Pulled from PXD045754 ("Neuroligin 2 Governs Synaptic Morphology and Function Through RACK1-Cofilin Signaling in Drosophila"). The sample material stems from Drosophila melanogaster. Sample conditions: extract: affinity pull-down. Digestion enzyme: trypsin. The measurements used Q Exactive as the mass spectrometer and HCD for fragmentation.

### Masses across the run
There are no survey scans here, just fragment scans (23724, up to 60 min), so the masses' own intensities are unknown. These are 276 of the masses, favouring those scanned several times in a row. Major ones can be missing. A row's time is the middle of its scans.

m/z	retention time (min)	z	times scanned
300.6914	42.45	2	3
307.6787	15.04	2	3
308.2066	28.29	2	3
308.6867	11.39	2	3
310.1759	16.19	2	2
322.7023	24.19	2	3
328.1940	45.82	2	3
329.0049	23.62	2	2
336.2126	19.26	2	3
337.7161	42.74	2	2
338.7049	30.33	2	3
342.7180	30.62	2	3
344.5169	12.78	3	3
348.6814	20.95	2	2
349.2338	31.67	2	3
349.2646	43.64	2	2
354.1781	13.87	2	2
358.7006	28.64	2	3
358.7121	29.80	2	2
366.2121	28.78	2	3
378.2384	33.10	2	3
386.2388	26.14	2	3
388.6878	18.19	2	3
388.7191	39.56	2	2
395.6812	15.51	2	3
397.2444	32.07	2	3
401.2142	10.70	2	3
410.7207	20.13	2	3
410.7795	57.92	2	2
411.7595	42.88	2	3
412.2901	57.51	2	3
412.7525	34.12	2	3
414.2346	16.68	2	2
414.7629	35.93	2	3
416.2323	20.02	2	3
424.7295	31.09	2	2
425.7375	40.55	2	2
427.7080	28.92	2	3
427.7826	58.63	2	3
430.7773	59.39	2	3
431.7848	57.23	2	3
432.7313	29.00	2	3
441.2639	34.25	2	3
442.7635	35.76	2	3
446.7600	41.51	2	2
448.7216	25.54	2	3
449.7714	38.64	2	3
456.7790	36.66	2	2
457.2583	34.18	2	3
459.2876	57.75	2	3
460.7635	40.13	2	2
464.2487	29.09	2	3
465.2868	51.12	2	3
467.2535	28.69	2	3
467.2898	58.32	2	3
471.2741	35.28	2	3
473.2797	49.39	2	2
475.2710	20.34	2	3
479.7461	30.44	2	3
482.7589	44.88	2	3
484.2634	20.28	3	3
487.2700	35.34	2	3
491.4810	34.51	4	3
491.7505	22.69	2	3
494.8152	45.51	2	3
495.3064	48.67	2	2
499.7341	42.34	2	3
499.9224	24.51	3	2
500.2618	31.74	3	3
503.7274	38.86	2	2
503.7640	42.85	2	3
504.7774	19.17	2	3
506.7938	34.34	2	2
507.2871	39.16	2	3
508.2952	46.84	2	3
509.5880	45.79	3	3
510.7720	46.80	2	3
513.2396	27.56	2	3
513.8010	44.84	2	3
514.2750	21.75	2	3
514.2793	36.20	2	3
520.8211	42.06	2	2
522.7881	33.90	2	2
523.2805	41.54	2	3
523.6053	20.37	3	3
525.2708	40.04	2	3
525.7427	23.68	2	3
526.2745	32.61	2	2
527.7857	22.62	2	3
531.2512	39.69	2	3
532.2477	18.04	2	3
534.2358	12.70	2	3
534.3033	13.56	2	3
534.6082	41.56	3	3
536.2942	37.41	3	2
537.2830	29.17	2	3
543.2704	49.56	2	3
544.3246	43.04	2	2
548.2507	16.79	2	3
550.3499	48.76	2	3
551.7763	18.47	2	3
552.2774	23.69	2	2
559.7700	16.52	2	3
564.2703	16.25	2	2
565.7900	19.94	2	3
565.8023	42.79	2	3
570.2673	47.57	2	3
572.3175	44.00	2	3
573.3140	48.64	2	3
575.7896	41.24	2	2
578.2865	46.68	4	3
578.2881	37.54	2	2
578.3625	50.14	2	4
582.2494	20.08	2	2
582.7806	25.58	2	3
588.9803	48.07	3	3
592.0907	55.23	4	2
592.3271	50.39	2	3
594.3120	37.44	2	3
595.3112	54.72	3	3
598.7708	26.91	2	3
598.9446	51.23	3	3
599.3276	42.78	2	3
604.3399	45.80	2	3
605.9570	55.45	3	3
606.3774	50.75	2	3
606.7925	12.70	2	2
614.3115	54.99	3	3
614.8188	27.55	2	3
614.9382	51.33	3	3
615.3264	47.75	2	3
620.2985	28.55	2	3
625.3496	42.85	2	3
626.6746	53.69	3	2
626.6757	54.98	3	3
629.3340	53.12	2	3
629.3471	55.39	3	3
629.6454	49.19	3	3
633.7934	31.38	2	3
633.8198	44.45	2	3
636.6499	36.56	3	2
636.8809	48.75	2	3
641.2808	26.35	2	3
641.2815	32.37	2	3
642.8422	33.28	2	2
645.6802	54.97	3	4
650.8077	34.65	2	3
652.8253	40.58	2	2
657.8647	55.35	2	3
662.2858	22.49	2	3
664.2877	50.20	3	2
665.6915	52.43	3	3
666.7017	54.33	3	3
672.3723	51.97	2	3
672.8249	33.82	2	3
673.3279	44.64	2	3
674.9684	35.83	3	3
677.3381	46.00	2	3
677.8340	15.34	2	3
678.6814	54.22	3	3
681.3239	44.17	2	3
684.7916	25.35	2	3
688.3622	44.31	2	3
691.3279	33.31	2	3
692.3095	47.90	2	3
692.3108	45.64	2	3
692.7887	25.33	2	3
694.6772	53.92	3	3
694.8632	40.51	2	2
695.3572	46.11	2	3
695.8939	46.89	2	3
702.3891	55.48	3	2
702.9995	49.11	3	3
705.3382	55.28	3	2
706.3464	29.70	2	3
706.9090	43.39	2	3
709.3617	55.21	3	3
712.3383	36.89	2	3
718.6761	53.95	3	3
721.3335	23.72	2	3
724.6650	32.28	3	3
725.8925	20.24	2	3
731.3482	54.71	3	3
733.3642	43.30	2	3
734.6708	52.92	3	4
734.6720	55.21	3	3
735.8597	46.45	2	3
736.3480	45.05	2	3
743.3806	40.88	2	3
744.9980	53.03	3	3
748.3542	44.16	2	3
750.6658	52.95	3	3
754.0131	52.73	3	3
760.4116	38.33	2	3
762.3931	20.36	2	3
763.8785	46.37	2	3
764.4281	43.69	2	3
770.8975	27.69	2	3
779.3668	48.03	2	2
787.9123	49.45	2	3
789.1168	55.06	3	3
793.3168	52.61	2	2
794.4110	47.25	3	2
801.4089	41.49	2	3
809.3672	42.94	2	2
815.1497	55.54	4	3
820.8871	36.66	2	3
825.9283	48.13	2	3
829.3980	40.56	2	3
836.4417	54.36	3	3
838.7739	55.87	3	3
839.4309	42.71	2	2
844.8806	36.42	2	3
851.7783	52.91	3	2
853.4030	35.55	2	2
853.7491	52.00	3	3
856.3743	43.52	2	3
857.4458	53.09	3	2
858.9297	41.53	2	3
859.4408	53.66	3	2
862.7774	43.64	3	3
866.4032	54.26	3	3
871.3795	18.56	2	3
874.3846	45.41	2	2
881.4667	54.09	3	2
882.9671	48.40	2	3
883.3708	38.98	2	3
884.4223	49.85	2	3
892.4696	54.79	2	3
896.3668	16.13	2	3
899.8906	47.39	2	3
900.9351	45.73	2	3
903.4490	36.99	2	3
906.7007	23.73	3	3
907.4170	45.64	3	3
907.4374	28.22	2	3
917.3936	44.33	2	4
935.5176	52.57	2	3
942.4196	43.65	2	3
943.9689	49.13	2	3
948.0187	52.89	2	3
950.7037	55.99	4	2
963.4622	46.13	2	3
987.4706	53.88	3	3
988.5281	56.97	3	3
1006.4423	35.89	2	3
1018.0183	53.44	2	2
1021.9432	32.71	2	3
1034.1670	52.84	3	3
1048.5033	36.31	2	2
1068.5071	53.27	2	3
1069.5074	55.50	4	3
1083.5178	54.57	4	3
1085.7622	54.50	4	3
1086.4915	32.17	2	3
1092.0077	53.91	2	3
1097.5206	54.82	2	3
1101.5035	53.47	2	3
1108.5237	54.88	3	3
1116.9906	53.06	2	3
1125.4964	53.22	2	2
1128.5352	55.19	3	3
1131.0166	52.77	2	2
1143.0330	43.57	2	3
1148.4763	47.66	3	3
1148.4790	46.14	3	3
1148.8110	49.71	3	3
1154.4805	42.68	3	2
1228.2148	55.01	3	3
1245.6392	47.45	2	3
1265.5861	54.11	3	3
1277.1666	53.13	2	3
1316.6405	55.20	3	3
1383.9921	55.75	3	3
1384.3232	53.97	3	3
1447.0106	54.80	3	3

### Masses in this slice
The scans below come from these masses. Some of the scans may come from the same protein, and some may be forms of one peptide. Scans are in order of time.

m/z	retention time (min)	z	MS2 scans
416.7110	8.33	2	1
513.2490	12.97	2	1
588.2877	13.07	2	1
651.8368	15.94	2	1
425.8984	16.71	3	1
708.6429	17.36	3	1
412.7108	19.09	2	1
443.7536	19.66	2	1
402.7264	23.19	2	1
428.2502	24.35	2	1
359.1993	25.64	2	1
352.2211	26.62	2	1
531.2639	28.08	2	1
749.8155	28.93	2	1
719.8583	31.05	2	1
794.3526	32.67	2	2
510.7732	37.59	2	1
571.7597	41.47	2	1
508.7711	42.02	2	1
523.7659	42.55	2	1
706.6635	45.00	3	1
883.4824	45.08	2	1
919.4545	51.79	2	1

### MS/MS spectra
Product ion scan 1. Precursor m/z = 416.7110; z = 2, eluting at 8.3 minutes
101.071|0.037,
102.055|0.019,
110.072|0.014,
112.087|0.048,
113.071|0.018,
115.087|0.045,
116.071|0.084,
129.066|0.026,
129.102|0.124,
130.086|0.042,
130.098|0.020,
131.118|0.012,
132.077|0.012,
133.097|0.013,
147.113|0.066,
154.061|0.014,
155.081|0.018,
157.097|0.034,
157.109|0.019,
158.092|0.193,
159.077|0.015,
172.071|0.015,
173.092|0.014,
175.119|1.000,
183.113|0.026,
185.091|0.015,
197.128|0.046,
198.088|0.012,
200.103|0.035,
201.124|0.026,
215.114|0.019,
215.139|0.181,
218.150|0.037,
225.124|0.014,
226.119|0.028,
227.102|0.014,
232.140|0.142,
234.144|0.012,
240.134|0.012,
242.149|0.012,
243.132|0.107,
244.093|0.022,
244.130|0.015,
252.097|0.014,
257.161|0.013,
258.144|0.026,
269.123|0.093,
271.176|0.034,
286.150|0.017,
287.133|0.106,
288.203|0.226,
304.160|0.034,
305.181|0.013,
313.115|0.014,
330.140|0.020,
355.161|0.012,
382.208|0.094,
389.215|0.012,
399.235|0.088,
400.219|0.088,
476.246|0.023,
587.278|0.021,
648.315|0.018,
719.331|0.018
Candidate: LDQSNQK (0.80) / TANIEER (0.15)
Annotated peaks, taking the likeliest candidate:
129.10: y1-H2O
147.11: y1
130.09: y1-NH3
101.07: Imm-Q
258.14: y2-NH3
201.12: a2
476.25: y4
587.28: y5-NH3
719.33: y6
257.16: y2-H2O
389.22: y3

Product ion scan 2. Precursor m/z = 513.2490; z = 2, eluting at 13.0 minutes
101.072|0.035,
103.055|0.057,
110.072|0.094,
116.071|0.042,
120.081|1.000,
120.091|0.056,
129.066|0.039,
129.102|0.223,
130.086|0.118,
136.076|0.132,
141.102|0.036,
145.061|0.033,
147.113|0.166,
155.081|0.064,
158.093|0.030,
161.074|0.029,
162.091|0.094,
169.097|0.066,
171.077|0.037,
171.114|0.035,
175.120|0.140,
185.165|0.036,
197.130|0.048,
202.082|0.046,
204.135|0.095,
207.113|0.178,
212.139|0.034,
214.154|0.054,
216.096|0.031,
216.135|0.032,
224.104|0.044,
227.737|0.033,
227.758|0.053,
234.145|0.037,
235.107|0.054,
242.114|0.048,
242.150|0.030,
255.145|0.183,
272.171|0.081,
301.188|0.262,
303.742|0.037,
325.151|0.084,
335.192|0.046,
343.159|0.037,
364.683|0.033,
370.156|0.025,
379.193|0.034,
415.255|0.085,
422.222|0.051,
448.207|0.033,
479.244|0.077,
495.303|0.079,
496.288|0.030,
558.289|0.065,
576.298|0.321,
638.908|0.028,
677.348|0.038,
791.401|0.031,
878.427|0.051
Candidate: FSNTPGSTSK (0.99)
Annotated peaks:
120.08: Imm-F
576.30: y6
129.10: y1-H2O
207.11: a2
147.11: y1
130.09: y1-NH3
479.24: y5
558.29: y6-H2O
155.08: internal PG
235.11: b2
422.22: y4
878.43: y9
242.11: internal PGS
335.19: y3
202.08: internal SN
224.10: internal PGS-H2O
677.35: y7
234.15: y2
343.16: internal TPGS
145.06: internal GS
216.14: y2-H2O
216.10: internal NT

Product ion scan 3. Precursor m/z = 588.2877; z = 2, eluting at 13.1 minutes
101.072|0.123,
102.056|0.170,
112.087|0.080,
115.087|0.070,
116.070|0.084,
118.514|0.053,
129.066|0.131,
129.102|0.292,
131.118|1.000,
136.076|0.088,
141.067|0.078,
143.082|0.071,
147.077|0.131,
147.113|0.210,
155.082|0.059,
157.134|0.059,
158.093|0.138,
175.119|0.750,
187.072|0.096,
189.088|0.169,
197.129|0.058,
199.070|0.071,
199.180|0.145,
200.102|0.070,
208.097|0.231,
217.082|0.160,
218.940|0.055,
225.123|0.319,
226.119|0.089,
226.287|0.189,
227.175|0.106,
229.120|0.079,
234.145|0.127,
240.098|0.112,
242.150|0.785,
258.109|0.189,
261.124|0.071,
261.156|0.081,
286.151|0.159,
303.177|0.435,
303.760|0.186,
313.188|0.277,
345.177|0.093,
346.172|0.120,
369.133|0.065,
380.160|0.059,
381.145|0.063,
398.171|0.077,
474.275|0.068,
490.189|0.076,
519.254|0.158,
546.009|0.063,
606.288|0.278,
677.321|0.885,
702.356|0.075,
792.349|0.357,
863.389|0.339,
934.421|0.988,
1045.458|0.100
Candidate: LQAADASSEQR (0.99)
Annotated peaks:
934.42: y9
677.32: y6
242.15: b2
175.12: y1
303.18: y2
792.35: y7
863.39: y8
225.12: b2-NH3
606.29: y5
313.19: b3
258.11: internal EQ
102.06: Imm-E
189.09: internal SE-CO
217.08: internal SE
286.15: y2-NH3
519.25: y4
158.09: y1-NH3
101.07: Imm-Q
240.10: internal EQ-H2O
1045.46: y10-NH3
187.07: internal AD
112.09: Imm-R-NH3
143.08: internal AA
199.07: internal SE-H2O
115.09: internal AA-CO
200.10: internal QA

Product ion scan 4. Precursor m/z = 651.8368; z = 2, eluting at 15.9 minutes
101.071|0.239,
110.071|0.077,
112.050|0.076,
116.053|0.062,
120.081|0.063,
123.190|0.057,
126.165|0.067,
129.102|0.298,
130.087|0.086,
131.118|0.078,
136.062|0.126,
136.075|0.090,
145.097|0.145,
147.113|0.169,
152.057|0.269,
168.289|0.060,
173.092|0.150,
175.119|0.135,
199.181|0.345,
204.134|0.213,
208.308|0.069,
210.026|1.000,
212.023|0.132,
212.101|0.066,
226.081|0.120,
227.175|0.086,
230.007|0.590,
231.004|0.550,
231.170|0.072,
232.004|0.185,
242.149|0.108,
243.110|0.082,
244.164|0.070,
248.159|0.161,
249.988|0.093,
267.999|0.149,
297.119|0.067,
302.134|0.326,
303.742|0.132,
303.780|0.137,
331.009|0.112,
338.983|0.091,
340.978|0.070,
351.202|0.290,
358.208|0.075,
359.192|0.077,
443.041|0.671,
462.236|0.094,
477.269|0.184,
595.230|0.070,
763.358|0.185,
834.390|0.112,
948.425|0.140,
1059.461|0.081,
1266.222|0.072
Candidate: ILQNAGNDTQTK (0.99)
Annotated peaks:
199.18: a2
129.10: y1-H2O
101.07: Imm-Q
763.36: y7
477.27: y4
147.11: y1
248.16: y2
948.43: y9
834.39: y8
227.18: b2
130.09: y1-NH3
1059.46: y10-NH3
359.19: y3-NH3
358.21: y3-H2O

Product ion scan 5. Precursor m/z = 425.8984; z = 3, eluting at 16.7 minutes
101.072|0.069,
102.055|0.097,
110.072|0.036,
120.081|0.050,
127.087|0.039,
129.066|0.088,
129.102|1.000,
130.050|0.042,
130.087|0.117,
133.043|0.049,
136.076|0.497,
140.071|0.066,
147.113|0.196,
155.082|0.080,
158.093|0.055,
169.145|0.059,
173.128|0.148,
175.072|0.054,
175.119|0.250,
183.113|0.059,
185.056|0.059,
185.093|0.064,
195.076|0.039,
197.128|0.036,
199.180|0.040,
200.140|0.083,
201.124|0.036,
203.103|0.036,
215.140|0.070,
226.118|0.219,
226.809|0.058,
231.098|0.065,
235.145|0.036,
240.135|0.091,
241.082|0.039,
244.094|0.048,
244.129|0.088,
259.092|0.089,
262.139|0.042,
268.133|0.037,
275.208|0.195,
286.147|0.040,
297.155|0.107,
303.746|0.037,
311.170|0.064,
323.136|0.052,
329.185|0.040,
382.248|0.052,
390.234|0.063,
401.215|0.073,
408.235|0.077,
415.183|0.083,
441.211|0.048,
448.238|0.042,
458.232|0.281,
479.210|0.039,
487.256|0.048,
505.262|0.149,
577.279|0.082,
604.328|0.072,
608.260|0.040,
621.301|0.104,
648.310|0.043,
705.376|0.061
Candidate: AKEEITVDDKK (0.99)
Annotated peaks:
129.10: y1-H2O
147.11: y1
275.21: y2
505.26: y4
130.09: y1-NH3
102.06: Imm-E
244.13: y4-H2O(2+)
200.14: b2
604.33: y5
311.17: b3-H2O
390.23: y3
705.38: y6
183.11: b2-NH3
487.26: y4-H2O
329.19: b3

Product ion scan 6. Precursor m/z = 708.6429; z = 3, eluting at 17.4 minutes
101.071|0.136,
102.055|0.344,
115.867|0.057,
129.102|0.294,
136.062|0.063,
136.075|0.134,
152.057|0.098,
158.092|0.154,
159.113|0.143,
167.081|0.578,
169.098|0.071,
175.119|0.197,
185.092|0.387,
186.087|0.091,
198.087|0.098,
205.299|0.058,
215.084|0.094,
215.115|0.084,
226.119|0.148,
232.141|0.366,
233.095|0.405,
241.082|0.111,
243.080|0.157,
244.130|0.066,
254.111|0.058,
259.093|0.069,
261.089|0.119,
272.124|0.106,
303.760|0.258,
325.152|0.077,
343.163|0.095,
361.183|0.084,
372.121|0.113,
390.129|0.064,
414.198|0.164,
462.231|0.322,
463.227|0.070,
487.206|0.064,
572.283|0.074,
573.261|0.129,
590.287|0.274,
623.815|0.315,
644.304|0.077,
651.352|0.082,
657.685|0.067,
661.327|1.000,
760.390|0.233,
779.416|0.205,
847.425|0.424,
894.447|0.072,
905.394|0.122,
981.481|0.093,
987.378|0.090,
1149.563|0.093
Candidate: EMEEDKNESGQSVAQTEGR (0.99)
Annotated peaks:
661.33: y6
847.43: y8
233.10: a2
232.14: y2
102.06: a1
462.23: y4
590.29: y5
760.39: y7
175.12: y1
243.08: b2-H2O
158.09: y1-NH3
101.07: Imm-Q
573.26: y5-NH3
261.09: b2
372.12: b3-H2O
241.08: internal EE-H2O
186.09: internal GQ
987.38: b8-H2O
361.18: y3
215.12: y2-NH3
644.30: y6-NH3
572.28: y5-H2O
259.09: internal EE
244.13: internal DK
390.13: b3

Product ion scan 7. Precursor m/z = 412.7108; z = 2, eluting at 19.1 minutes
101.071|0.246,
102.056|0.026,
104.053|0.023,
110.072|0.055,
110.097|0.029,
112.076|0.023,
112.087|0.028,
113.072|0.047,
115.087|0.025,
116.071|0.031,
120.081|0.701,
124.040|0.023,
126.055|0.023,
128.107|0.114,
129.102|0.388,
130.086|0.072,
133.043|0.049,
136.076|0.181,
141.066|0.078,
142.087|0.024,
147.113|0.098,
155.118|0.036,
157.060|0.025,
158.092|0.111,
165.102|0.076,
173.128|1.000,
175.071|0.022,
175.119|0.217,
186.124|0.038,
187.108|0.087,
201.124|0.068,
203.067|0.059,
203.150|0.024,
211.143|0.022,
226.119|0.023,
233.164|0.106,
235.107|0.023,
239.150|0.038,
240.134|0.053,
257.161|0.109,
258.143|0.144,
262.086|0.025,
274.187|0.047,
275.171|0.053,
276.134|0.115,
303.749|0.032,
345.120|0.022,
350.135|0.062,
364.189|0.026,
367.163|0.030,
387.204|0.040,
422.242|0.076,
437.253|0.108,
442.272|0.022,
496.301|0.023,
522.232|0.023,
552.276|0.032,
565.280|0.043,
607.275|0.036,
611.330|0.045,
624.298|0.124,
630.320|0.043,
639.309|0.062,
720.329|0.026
Candidate: TVSDFQK (0.95)
Annotated peaks:
173.13: a2
120.08: Imm-F
129.10: y1-H2O
101.07: Imm-Q
258.14: y2-NH3
624.30: y5
276.13: internal FQ
257.16: y2-H2O
147.11: y1
187.11: internal VS
422.24: y3
130.09: y1-NH3
201.12: b2
350.14: internal SDF
203.07: internal SD
275.17: y2
607.28: y5-NH3
175.07: internal SD-CO

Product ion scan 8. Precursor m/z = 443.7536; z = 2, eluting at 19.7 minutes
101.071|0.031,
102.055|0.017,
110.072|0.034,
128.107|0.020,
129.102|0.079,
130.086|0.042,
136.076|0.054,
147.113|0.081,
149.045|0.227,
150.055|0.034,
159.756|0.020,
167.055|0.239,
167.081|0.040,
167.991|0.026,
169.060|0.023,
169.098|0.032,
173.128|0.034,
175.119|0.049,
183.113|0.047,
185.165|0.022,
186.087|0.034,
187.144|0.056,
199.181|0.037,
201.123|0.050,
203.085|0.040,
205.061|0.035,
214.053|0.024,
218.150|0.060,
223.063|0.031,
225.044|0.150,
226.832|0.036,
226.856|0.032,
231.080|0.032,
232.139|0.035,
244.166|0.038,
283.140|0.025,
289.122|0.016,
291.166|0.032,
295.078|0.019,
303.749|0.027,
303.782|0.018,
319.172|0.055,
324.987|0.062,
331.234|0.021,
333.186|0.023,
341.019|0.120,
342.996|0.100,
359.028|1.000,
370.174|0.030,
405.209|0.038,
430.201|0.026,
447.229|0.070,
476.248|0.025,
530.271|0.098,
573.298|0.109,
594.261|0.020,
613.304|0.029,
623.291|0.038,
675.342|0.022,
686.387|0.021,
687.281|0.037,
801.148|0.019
Candidate: VTIPANSGK (0.90)
Annotated peaks:
573.30: y6
147.11: y1
129.10: y1-H2O
201.12: b2
183.11: b2-H2O
130.09: y1-NH3
405.21: y4
173.13: a2
291.17: y3
476.25: y5
686.39: y7

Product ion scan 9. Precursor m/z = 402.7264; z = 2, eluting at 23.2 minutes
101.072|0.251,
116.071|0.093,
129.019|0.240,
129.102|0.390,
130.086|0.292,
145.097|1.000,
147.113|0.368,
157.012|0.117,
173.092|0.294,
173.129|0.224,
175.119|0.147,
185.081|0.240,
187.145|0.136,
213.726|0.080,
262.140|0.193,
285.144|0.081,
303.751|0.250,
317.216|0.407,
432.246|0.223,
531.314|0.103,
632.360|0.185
Candidate: TATVDGLK (0.99)
Annotated peaks:
145.10: a2
317.22: y3
129.10: y1-H2O
147.11: y1
173.09: b2
130.09: y1-NH3
432.25: y4
632.36: y6
531.31: y5

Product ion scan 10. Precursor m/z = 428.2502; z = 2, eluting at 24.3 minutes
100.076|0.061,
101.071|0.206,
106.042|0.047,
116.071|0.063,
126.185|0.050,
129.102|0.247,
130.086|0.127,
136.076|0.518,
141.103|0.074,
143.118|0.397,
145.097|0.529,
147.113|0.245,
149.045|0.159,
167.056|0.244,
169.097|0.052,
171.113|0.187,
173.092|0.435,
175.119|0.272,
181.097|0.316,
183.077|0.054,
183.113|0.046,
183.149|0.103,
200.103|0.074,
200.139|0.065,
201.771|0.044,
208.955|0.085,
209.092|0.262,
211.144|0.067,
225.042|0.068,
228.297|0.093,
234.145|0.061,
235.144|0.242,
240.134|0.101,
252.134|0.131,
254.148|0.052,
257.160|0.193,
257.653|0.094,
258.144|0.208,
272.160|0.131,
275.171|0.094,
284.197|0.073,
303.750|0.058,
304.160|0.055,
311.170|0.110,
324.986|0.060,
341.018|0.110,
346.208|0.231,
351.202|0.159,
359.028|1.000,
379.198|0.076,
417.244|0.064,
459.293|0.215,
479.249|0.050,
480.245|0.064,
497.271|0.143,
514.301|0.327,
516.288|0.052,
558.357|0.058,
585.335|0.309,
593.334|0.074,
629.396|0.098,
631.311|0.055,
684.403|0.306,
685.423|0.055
Candidate: EPAVLAQK (0.98)
Annotated peaks:
209.09: b2-H2O
129.10: y1-H2O
147.11: y1
346.21: y3
459.29: y4
258.14: y2-NH3
101.07: Imm-Q
257.16: y2-H2O
130.09: y1-NH3
629.40: y6
275.17: y2
379.20: b4-H2O
558.36: y5

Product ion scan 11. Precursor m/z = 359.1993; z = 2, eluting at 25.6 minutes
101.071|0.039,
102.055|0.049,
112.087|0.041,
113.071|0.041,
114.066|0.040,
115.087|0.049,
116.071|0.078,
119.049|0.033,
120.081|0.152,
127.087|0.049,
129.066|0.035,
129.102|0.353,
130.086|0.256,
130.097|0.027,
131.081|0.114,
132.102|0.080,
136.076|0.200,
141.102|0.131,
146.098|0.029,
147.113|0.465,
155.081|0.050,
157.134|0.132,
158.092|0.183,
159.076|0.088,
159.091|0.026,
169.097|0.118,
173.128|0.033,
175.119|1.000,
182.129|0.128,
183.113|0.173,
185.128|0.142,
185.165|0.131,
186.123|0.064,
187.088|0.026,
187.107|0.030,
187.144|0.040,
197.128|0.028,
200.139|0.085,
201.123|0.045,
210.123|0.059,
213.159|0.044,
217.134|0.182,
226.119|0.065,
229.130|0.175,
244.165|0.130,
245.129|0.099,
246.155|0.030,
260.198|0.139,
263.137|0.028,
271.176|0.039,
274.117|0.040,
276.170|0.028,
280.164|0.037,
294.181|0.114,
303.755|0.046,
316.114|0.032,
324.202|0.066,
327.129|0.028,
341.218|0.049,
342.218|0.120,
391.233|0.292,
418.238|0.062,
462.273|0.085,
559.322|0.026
Candidate: TGPAPFK (0.99)
Annotated peaks:
147.11: y1
129.10: y1-H2O
391.23: y3
130.09: y1-NH3
120.08: Imm-F
131.08: a2
294.18: y2
159.08: b2
462.27: y4
226.12: internal GPA
280.16: y5(2+)
276.17: y2-H2O
559.32: y5

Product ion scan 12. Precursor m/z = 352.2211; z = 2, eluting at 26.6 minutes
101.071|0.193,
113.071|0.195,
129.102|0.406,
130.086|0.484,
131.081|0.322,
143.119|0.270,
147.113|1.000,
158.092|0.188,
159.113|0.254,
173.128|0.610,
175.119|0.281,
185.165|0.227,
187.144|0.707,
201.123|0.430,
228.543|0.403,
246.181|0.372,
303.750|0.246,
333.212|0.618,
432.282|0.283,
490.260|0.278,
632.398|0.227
Candidate: ASIVSVK (0.90)
Annotated peaks:
147.11: y1
333.21: y3
173.13: internal SI-CO
130.09: y1-NH3
201.12: internal SI
129.10: y1-H2O
246.18: y2
131.08: a2
432.28: y4
632.40: y6

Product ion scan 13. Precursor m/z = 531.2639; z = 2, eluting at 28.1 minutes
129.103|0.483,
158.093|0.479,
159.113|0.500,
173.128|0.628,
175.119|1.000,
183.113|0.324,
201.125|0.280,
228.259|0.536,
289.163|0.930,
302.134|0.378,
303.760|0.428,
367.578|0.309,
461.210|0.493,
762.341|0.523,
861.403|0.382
Candidate: ISVSVDGDNR (0.99)
Annotated peaks:
175.12: y1
289.16: y2
173.13: a2
762.34: y7
461.21: y4
158.09: y1-NH3
861.40: y8
302.13: internal SVD
183.11: b2-H2O
201.13: b2

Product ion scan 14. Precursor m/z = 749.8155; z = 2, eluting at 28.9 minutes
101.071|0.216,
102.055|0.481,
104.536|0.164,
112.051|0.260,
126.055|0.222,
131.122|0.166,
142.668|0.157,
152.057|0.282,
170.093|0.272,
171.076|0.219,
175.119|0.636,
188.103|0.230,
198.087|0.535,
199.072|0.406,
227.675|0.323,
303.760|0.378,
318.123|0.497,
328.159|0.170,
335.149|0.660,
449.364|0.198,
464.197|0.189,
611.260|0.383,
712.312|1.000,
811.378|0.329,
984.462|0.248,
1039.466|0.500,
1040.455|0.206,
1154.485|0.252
Candidate: QSEDGGNVTFEC[Carbamidomethyl]R (0.99)
Annotated peaks:
712.31: y5
335.15: y2
175.12: y1
198.09: b2-H2O
1039.47: y9
318.12: y2-NH3
102.06: Imm-E
199.07: b2-NH3
611.26: y4
811.38: y6
1154.49: y10
188.10: a2
101.07: a1
464.20: y3

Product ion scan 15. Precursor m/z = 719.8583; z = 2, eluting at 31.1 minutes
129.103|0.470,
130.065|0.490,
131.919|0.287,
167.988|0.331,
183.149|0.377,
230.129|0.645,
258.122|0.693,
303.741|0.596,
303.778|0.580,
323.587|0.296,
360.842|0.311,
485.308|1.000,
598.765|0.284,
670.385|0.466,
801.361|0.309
Candidate: WAAPNNDGGAPIQK (0.60) / anything else (0.40)
Annotated peaks:
485.31: y4
258.12: b2
230.13: a2
129.10: y1-H2O
670.39: y7

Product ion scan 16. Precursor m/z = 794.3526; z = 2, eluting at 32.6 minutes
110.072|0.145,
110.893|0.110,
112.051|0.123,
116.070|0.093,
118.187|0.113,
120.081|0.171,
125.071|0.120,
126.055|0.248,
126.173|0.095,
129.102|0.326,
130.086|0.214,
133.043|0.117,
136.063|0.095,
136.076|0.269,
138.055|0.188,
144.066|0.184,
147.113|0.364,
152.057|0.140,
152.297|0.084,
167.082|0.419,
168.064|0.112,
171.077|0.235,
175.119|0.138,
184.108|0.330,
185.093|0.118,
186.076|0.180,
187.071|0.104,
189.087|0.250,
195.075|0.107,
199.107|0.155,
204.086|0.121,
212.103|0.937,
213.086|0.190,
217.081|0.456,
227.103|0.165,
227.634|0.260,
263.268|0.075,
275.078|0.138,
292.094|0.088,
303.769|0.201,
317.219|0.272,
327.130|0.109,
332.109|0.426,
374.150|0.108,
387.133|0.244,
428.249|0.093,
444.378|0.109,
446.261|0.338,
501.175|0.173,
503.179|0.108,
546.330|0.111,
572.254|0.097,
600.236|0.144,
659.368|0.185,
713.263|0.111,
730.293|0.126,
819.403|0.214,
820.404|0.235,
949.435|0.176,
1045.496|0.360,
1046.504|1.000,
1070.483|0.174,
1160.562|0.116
Candidate: TDDPNPEC[Carbamidomethyl]NVEGLK (0.99)
Annotated peaks:
217.08: b2
332.11: b3
147.11: y1
1045.50: y9
446.26: y4
129.10: y1-H2O
317.22: y3
189.09: a2
387.13: internal PEC[Carbamidomethyl]
130.09: y1-NH3
819.40: y7
659.37: y6
501.18: internal NPEC[Carbamidomethyl]
133.04: Imm-C(cam)
327.13: internal DPN
374.15: internal C[Carbamidomethyl]NV
428.25: y4-H2O

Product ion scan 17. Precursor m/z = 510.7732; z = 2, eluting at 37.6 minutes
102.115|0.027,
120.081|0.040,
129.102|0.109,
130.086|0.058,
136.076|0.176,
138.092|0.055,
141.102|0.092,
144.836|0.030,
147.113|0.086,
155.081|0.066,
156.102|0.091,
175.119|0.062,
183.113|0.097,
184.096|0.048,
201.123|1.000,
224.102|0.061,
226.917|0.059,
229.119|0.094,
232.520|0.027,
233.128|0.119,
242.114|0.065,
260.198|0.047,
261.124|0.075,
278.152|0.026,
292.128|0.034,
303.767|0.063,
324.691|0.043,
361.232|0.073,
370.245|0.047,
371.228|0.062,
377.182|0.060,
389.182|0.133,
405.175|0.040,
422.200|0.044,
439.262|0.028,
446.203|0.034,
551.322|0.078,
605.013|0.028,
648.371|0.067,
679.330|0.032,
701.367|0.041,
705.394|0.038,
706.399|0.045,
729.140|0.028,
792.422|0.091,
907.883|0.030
Candidate: DLSGPYQIK (0.99)
Annotated peaks:
201.12: a2
136.08: Imm-Y
389.18: internal PYQ
233.13: internal PY-CO
129.10: y1-H2O
229.12: b2
792.42: y7
147.11: y1
551.32: y4
261.12: internal PY
648.37: y5
155.08: internal GP
242.11: internal SGP
371.23: y3-NH3
224.10: internal SGP-H2O
130.09: y1-NH3
260.20: y2
370.25: y3-H2O
324.69: y5(2+)
405.18: internal SGPY
705.39: y6
292.13: internal YQ
446.20: internal GPYQ

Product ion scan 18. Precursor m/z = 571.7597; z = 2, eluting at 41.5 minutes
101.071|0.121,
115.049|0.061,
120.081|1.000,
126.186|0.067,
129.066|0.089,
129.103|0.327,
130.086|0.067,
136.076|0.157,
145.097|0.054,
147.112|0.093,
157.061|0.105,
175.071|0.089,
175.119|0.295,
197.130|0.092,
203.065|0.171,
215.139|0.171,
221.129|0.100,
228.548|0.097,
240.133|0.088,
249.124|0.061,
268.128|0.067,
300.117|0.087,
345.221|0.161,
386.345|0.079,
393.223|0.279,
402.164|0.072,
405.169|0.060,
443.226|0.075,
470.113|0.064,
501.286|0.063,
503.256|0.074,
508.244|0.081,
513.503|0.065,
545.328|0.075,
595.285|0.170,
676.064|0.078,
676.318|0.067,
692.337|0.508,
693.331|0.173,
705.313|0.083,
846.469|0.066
Candidate: SDFTPSDFAR (0.99)
Annotated peaks:
120.08: Imm-F
692.34: y6
175.12: y1
393.22: y3
203.07: b2
595.29: y5
221.13: internal FT-CO
175.07: a2
300.12: internal PSD
508.24: y4
249.12: internal FT

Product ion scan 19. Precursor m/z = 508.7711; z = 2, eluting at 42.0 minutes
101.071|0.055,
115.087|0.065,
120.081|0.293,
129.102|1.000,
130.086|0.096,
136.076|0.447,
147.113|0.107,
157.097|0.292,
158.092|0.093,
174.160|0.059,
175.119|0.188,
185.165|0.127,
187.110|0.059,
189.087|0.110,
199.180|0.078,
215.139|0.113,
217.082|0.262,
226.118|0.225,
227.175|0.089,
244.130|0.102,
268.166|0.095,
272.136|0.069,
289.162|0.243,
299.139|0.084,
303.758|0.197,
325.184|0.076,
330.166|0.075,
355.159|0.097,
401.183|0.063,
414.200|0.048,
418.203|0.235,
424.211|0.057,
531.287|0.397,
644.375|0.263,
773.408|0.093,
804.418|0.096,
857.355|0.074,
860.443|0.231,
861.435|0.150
Candidate: GVSEILEGGR (0.99)
Annotated peaks:
129.10: a2
531.29: y5
157.10: b2
644.38: y6
217.08: internal SE
289.16: y3
418.20: y4
860.44: y8
226.12: b3-H2O
175.12: y1
189.09: internal SE-CO
244.13: b3
355.16: b4-H2O
773.41: y7
158.09: y1-NH3
227.18: internal IL
199.18: internal IL-CO
330.17: internal SEI
272.14: y3-NH3
401.18: y4-NH3
187.11: internal VS

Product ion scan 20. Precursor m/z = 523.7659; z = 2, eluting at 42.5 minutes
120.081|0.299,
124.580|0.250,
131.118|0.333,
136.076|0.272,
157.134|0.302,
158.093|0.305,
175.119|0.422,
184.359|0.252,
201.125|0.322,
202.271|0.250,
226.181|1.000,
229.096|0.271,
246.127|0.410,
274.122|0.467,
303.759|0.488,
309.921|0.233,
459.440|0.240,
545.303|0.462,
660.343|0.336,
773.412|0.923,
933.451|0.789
Candidate: IC[Carbamidomethyl]LDQLER (0.90)
Annotated peaks:
773.41: y6
933.45: y7
274.12: b2
545.30: y4
175.12: y1
246.13: a2
660.34: y5
158.09: y1-NH3

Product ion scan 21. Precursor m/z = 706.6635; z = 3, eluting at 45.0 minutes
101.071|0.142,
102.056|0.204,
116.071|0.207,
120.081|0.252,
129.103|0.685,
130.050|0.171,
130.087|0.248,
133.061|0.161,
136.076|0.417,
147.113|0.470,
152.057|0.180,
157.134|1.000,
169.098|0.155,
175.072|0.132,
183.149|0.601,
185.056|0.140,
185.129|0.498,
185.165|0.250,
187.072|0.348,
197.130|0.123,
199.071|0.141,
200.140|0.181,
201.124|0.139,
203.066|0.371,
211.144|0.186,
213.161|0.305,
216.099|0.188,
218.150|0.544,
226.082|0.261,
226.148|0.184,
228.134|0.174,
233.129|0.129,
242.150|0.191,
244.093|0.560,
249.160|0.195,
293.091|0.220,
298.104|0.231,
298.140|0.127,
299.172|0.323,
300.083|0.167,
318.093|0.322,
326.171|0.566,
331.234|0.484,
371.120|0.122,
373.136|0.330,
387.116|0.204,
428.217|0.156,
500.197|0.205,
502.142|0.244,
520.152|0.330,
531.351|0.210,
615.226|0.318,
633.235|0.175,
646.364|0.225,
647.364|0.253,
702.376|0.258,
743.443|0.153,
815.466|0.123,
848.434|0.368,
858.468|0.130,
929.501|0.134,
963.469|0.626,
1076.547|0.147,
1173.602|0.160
Candidate: AINEEGESDPLDSDDSIIAK (0.99)
Annotated peaks:
157.13: a2
129.10: y1-H2O
963.47: y9
326.17: internal DPL
218.15: y2
185.13: b2
331.23: y3
147.11: y1
848.43: y8
373.14: internal NEE
299.17: b3
318.09: internal DSD
130.09: y1-NH3
531.35: y5
102.06: Imm-E
200.14: y2-H2O
300.08: internal DSD-H2O
1173.60: y11
428.22: b4
1076.55: y10
201.12: y2-NH3

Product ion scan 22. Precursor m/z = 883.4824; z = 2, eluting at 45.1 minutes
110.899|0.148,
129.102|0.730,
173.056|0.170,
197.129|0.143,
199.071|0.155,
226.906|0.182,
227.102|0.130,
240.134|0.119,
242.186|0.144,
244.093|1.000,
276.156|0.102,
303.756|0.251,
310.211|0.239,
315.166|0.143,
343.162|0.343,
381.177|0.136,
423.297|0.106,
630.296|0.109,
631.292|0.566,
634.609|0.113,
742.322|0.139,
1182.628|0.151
Candidate: DGAVLKPVIIEPEEEK (0.90)
Annotated peaks:
244.09: b3
129.10: y1-H2O
631.29: y5
343.16: b4
310.21: internal PVI
173.06: b2
1182.63: y10
242.19: internal LK
315.17: a4
197.13: internal PV
742.32: y6-H2O
227.10: internal EP
423.30: internal PVII
276.16: y2

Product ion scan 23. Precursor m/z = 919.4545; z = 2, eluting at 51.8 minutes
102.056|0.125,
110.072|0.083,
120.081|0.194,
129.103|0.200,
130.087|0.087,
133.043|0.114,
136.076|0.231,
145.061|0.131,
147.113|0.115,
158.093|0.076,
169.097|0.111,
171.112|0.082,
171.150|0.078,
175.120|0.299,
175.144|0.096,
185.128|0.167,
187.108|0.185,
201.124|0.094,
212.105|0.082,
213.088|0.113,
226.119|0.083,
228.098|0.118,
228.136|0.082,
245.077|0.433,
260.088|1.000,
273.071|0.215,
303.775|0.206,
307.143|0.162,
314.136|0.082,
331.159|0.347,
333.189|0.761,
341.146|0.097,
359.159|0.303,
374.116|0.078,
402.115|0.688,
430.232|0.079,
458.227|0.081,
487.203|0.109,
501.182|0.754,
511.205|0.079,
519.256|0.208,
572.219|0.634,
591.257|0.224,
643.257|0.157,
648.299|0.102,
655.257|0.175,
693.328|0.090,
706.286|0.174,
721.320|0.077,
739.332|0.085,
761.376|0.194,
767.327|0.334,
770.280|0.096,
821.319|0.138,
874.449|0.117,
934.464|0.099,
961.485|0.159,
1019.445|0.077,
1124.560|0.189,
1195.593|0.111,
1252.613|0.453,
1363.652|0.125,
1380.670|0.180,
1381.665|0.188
Candidate: SGDVVQGAYSLIEADGTR (0.99)
Annotated peaks:
260.09: b3
333.19: y3
1252.61: y12
331.16: a4
359.16: b4
175.12: y1
136.08: Imm-Y
519.26: y5
761.38: y7
1124.56: y10
1381.67: y13 isotope
1380.67: y13
961.49: y9
145.06: b2
102.06: Imm-E
1363.65: y13-NH3
874.45: y8
1195.59: y11
648.30: y6
341.15: b4-H2O
458.23: b5
430.23: a5
158.09: y1-NH3

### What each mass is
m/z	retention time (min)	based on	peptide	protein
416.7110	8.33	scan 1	LDQSNQK (uncertain)	-
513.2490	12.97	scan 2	FSNTPGSTSK	elav
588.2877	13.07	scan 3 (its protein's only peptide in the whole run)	LQAADASSEQR	Mms19 (rests on one peptide)
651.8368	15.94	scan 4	ILQNAGNDTQTK	elav
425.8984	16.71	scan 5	AKEEITVDDKK	Bent, isoform F (D1YSG0)
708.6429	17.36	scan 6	EMEEDKNESGQSVAQTEGR	Bent, isoform F (D1YSG0)
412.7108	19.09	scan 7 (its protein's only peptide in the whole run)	TVSDFQK	Nt5c (rests on one peptide)
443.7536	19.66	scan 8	VTIPANSGK	TepII
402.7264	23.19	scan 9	TATVDGLK	Bent, isoform F (D1YSG0)
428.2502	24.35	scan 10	EPAVLAQK	Bent, isoform F (D1YSG0)
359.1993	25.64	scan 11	TGPAPFK	capt
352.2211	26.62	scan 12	ASIVSVK	Bent, isoform F (D1YSG0)
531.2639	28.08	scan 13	ISVSVDGDNR	TepII
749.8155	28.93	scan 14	QSEDGGNVTFEC[Carbamidomethyl]R	Bent, isoform F (D1YSG0)
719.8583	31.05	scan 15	WAAPNNDGGAPIQK (uncertain)	Bent, isoform F (D1YSG0), if the peptide is right
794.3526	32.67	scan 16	TDDPNPEC[Carbamidomethyl]NVEGLK	Bent, isoform F (D1YSG0)
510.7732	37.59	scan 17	DLSGPYQIK	Bent, isoform F (D1YSG0)
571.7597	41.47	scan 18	SDFTPSDFAR	Bent, isoform F (D1YSG0)
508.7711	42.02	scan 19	GVSEILEGGR	Bent, isoform F (D1YSG0)
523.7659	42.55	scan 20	IC[Carbamidomethyl]LDQLER	Bent, isoform F (D1YSG0)
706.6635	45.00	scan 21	AINEEGESDPLDSDDSIIAK	Bent, isoform F (D1YSG0)
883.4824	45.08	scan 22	DGAVLKPVIIEPEEEK	a variant or close relative of Bent, isoform F (D1YSG0)
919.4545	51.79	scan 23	SGDVVQGAYSLIEADGTR	Cpr64Aa

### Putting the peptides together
- Scans 2 and 4: 2 peptides of Protein elav (elav, P16914). These scans cover residues 279-290 and 326-335 of its 483 residues.
- Scans 5, 6, 9, 10, 12, 14, 16, 17, 18, 19, 20, 21 and 22: 13 peptides of Bent, isoform F (bt, D1YSG0) or of its close relatives. Scan 15 may belong here too.
- Scans 8 and 13: 2 peptides of CD109 antigen (TepII, A0ZWR1). These scans cover residues 172-181 and 791-799 of its 1399 residues.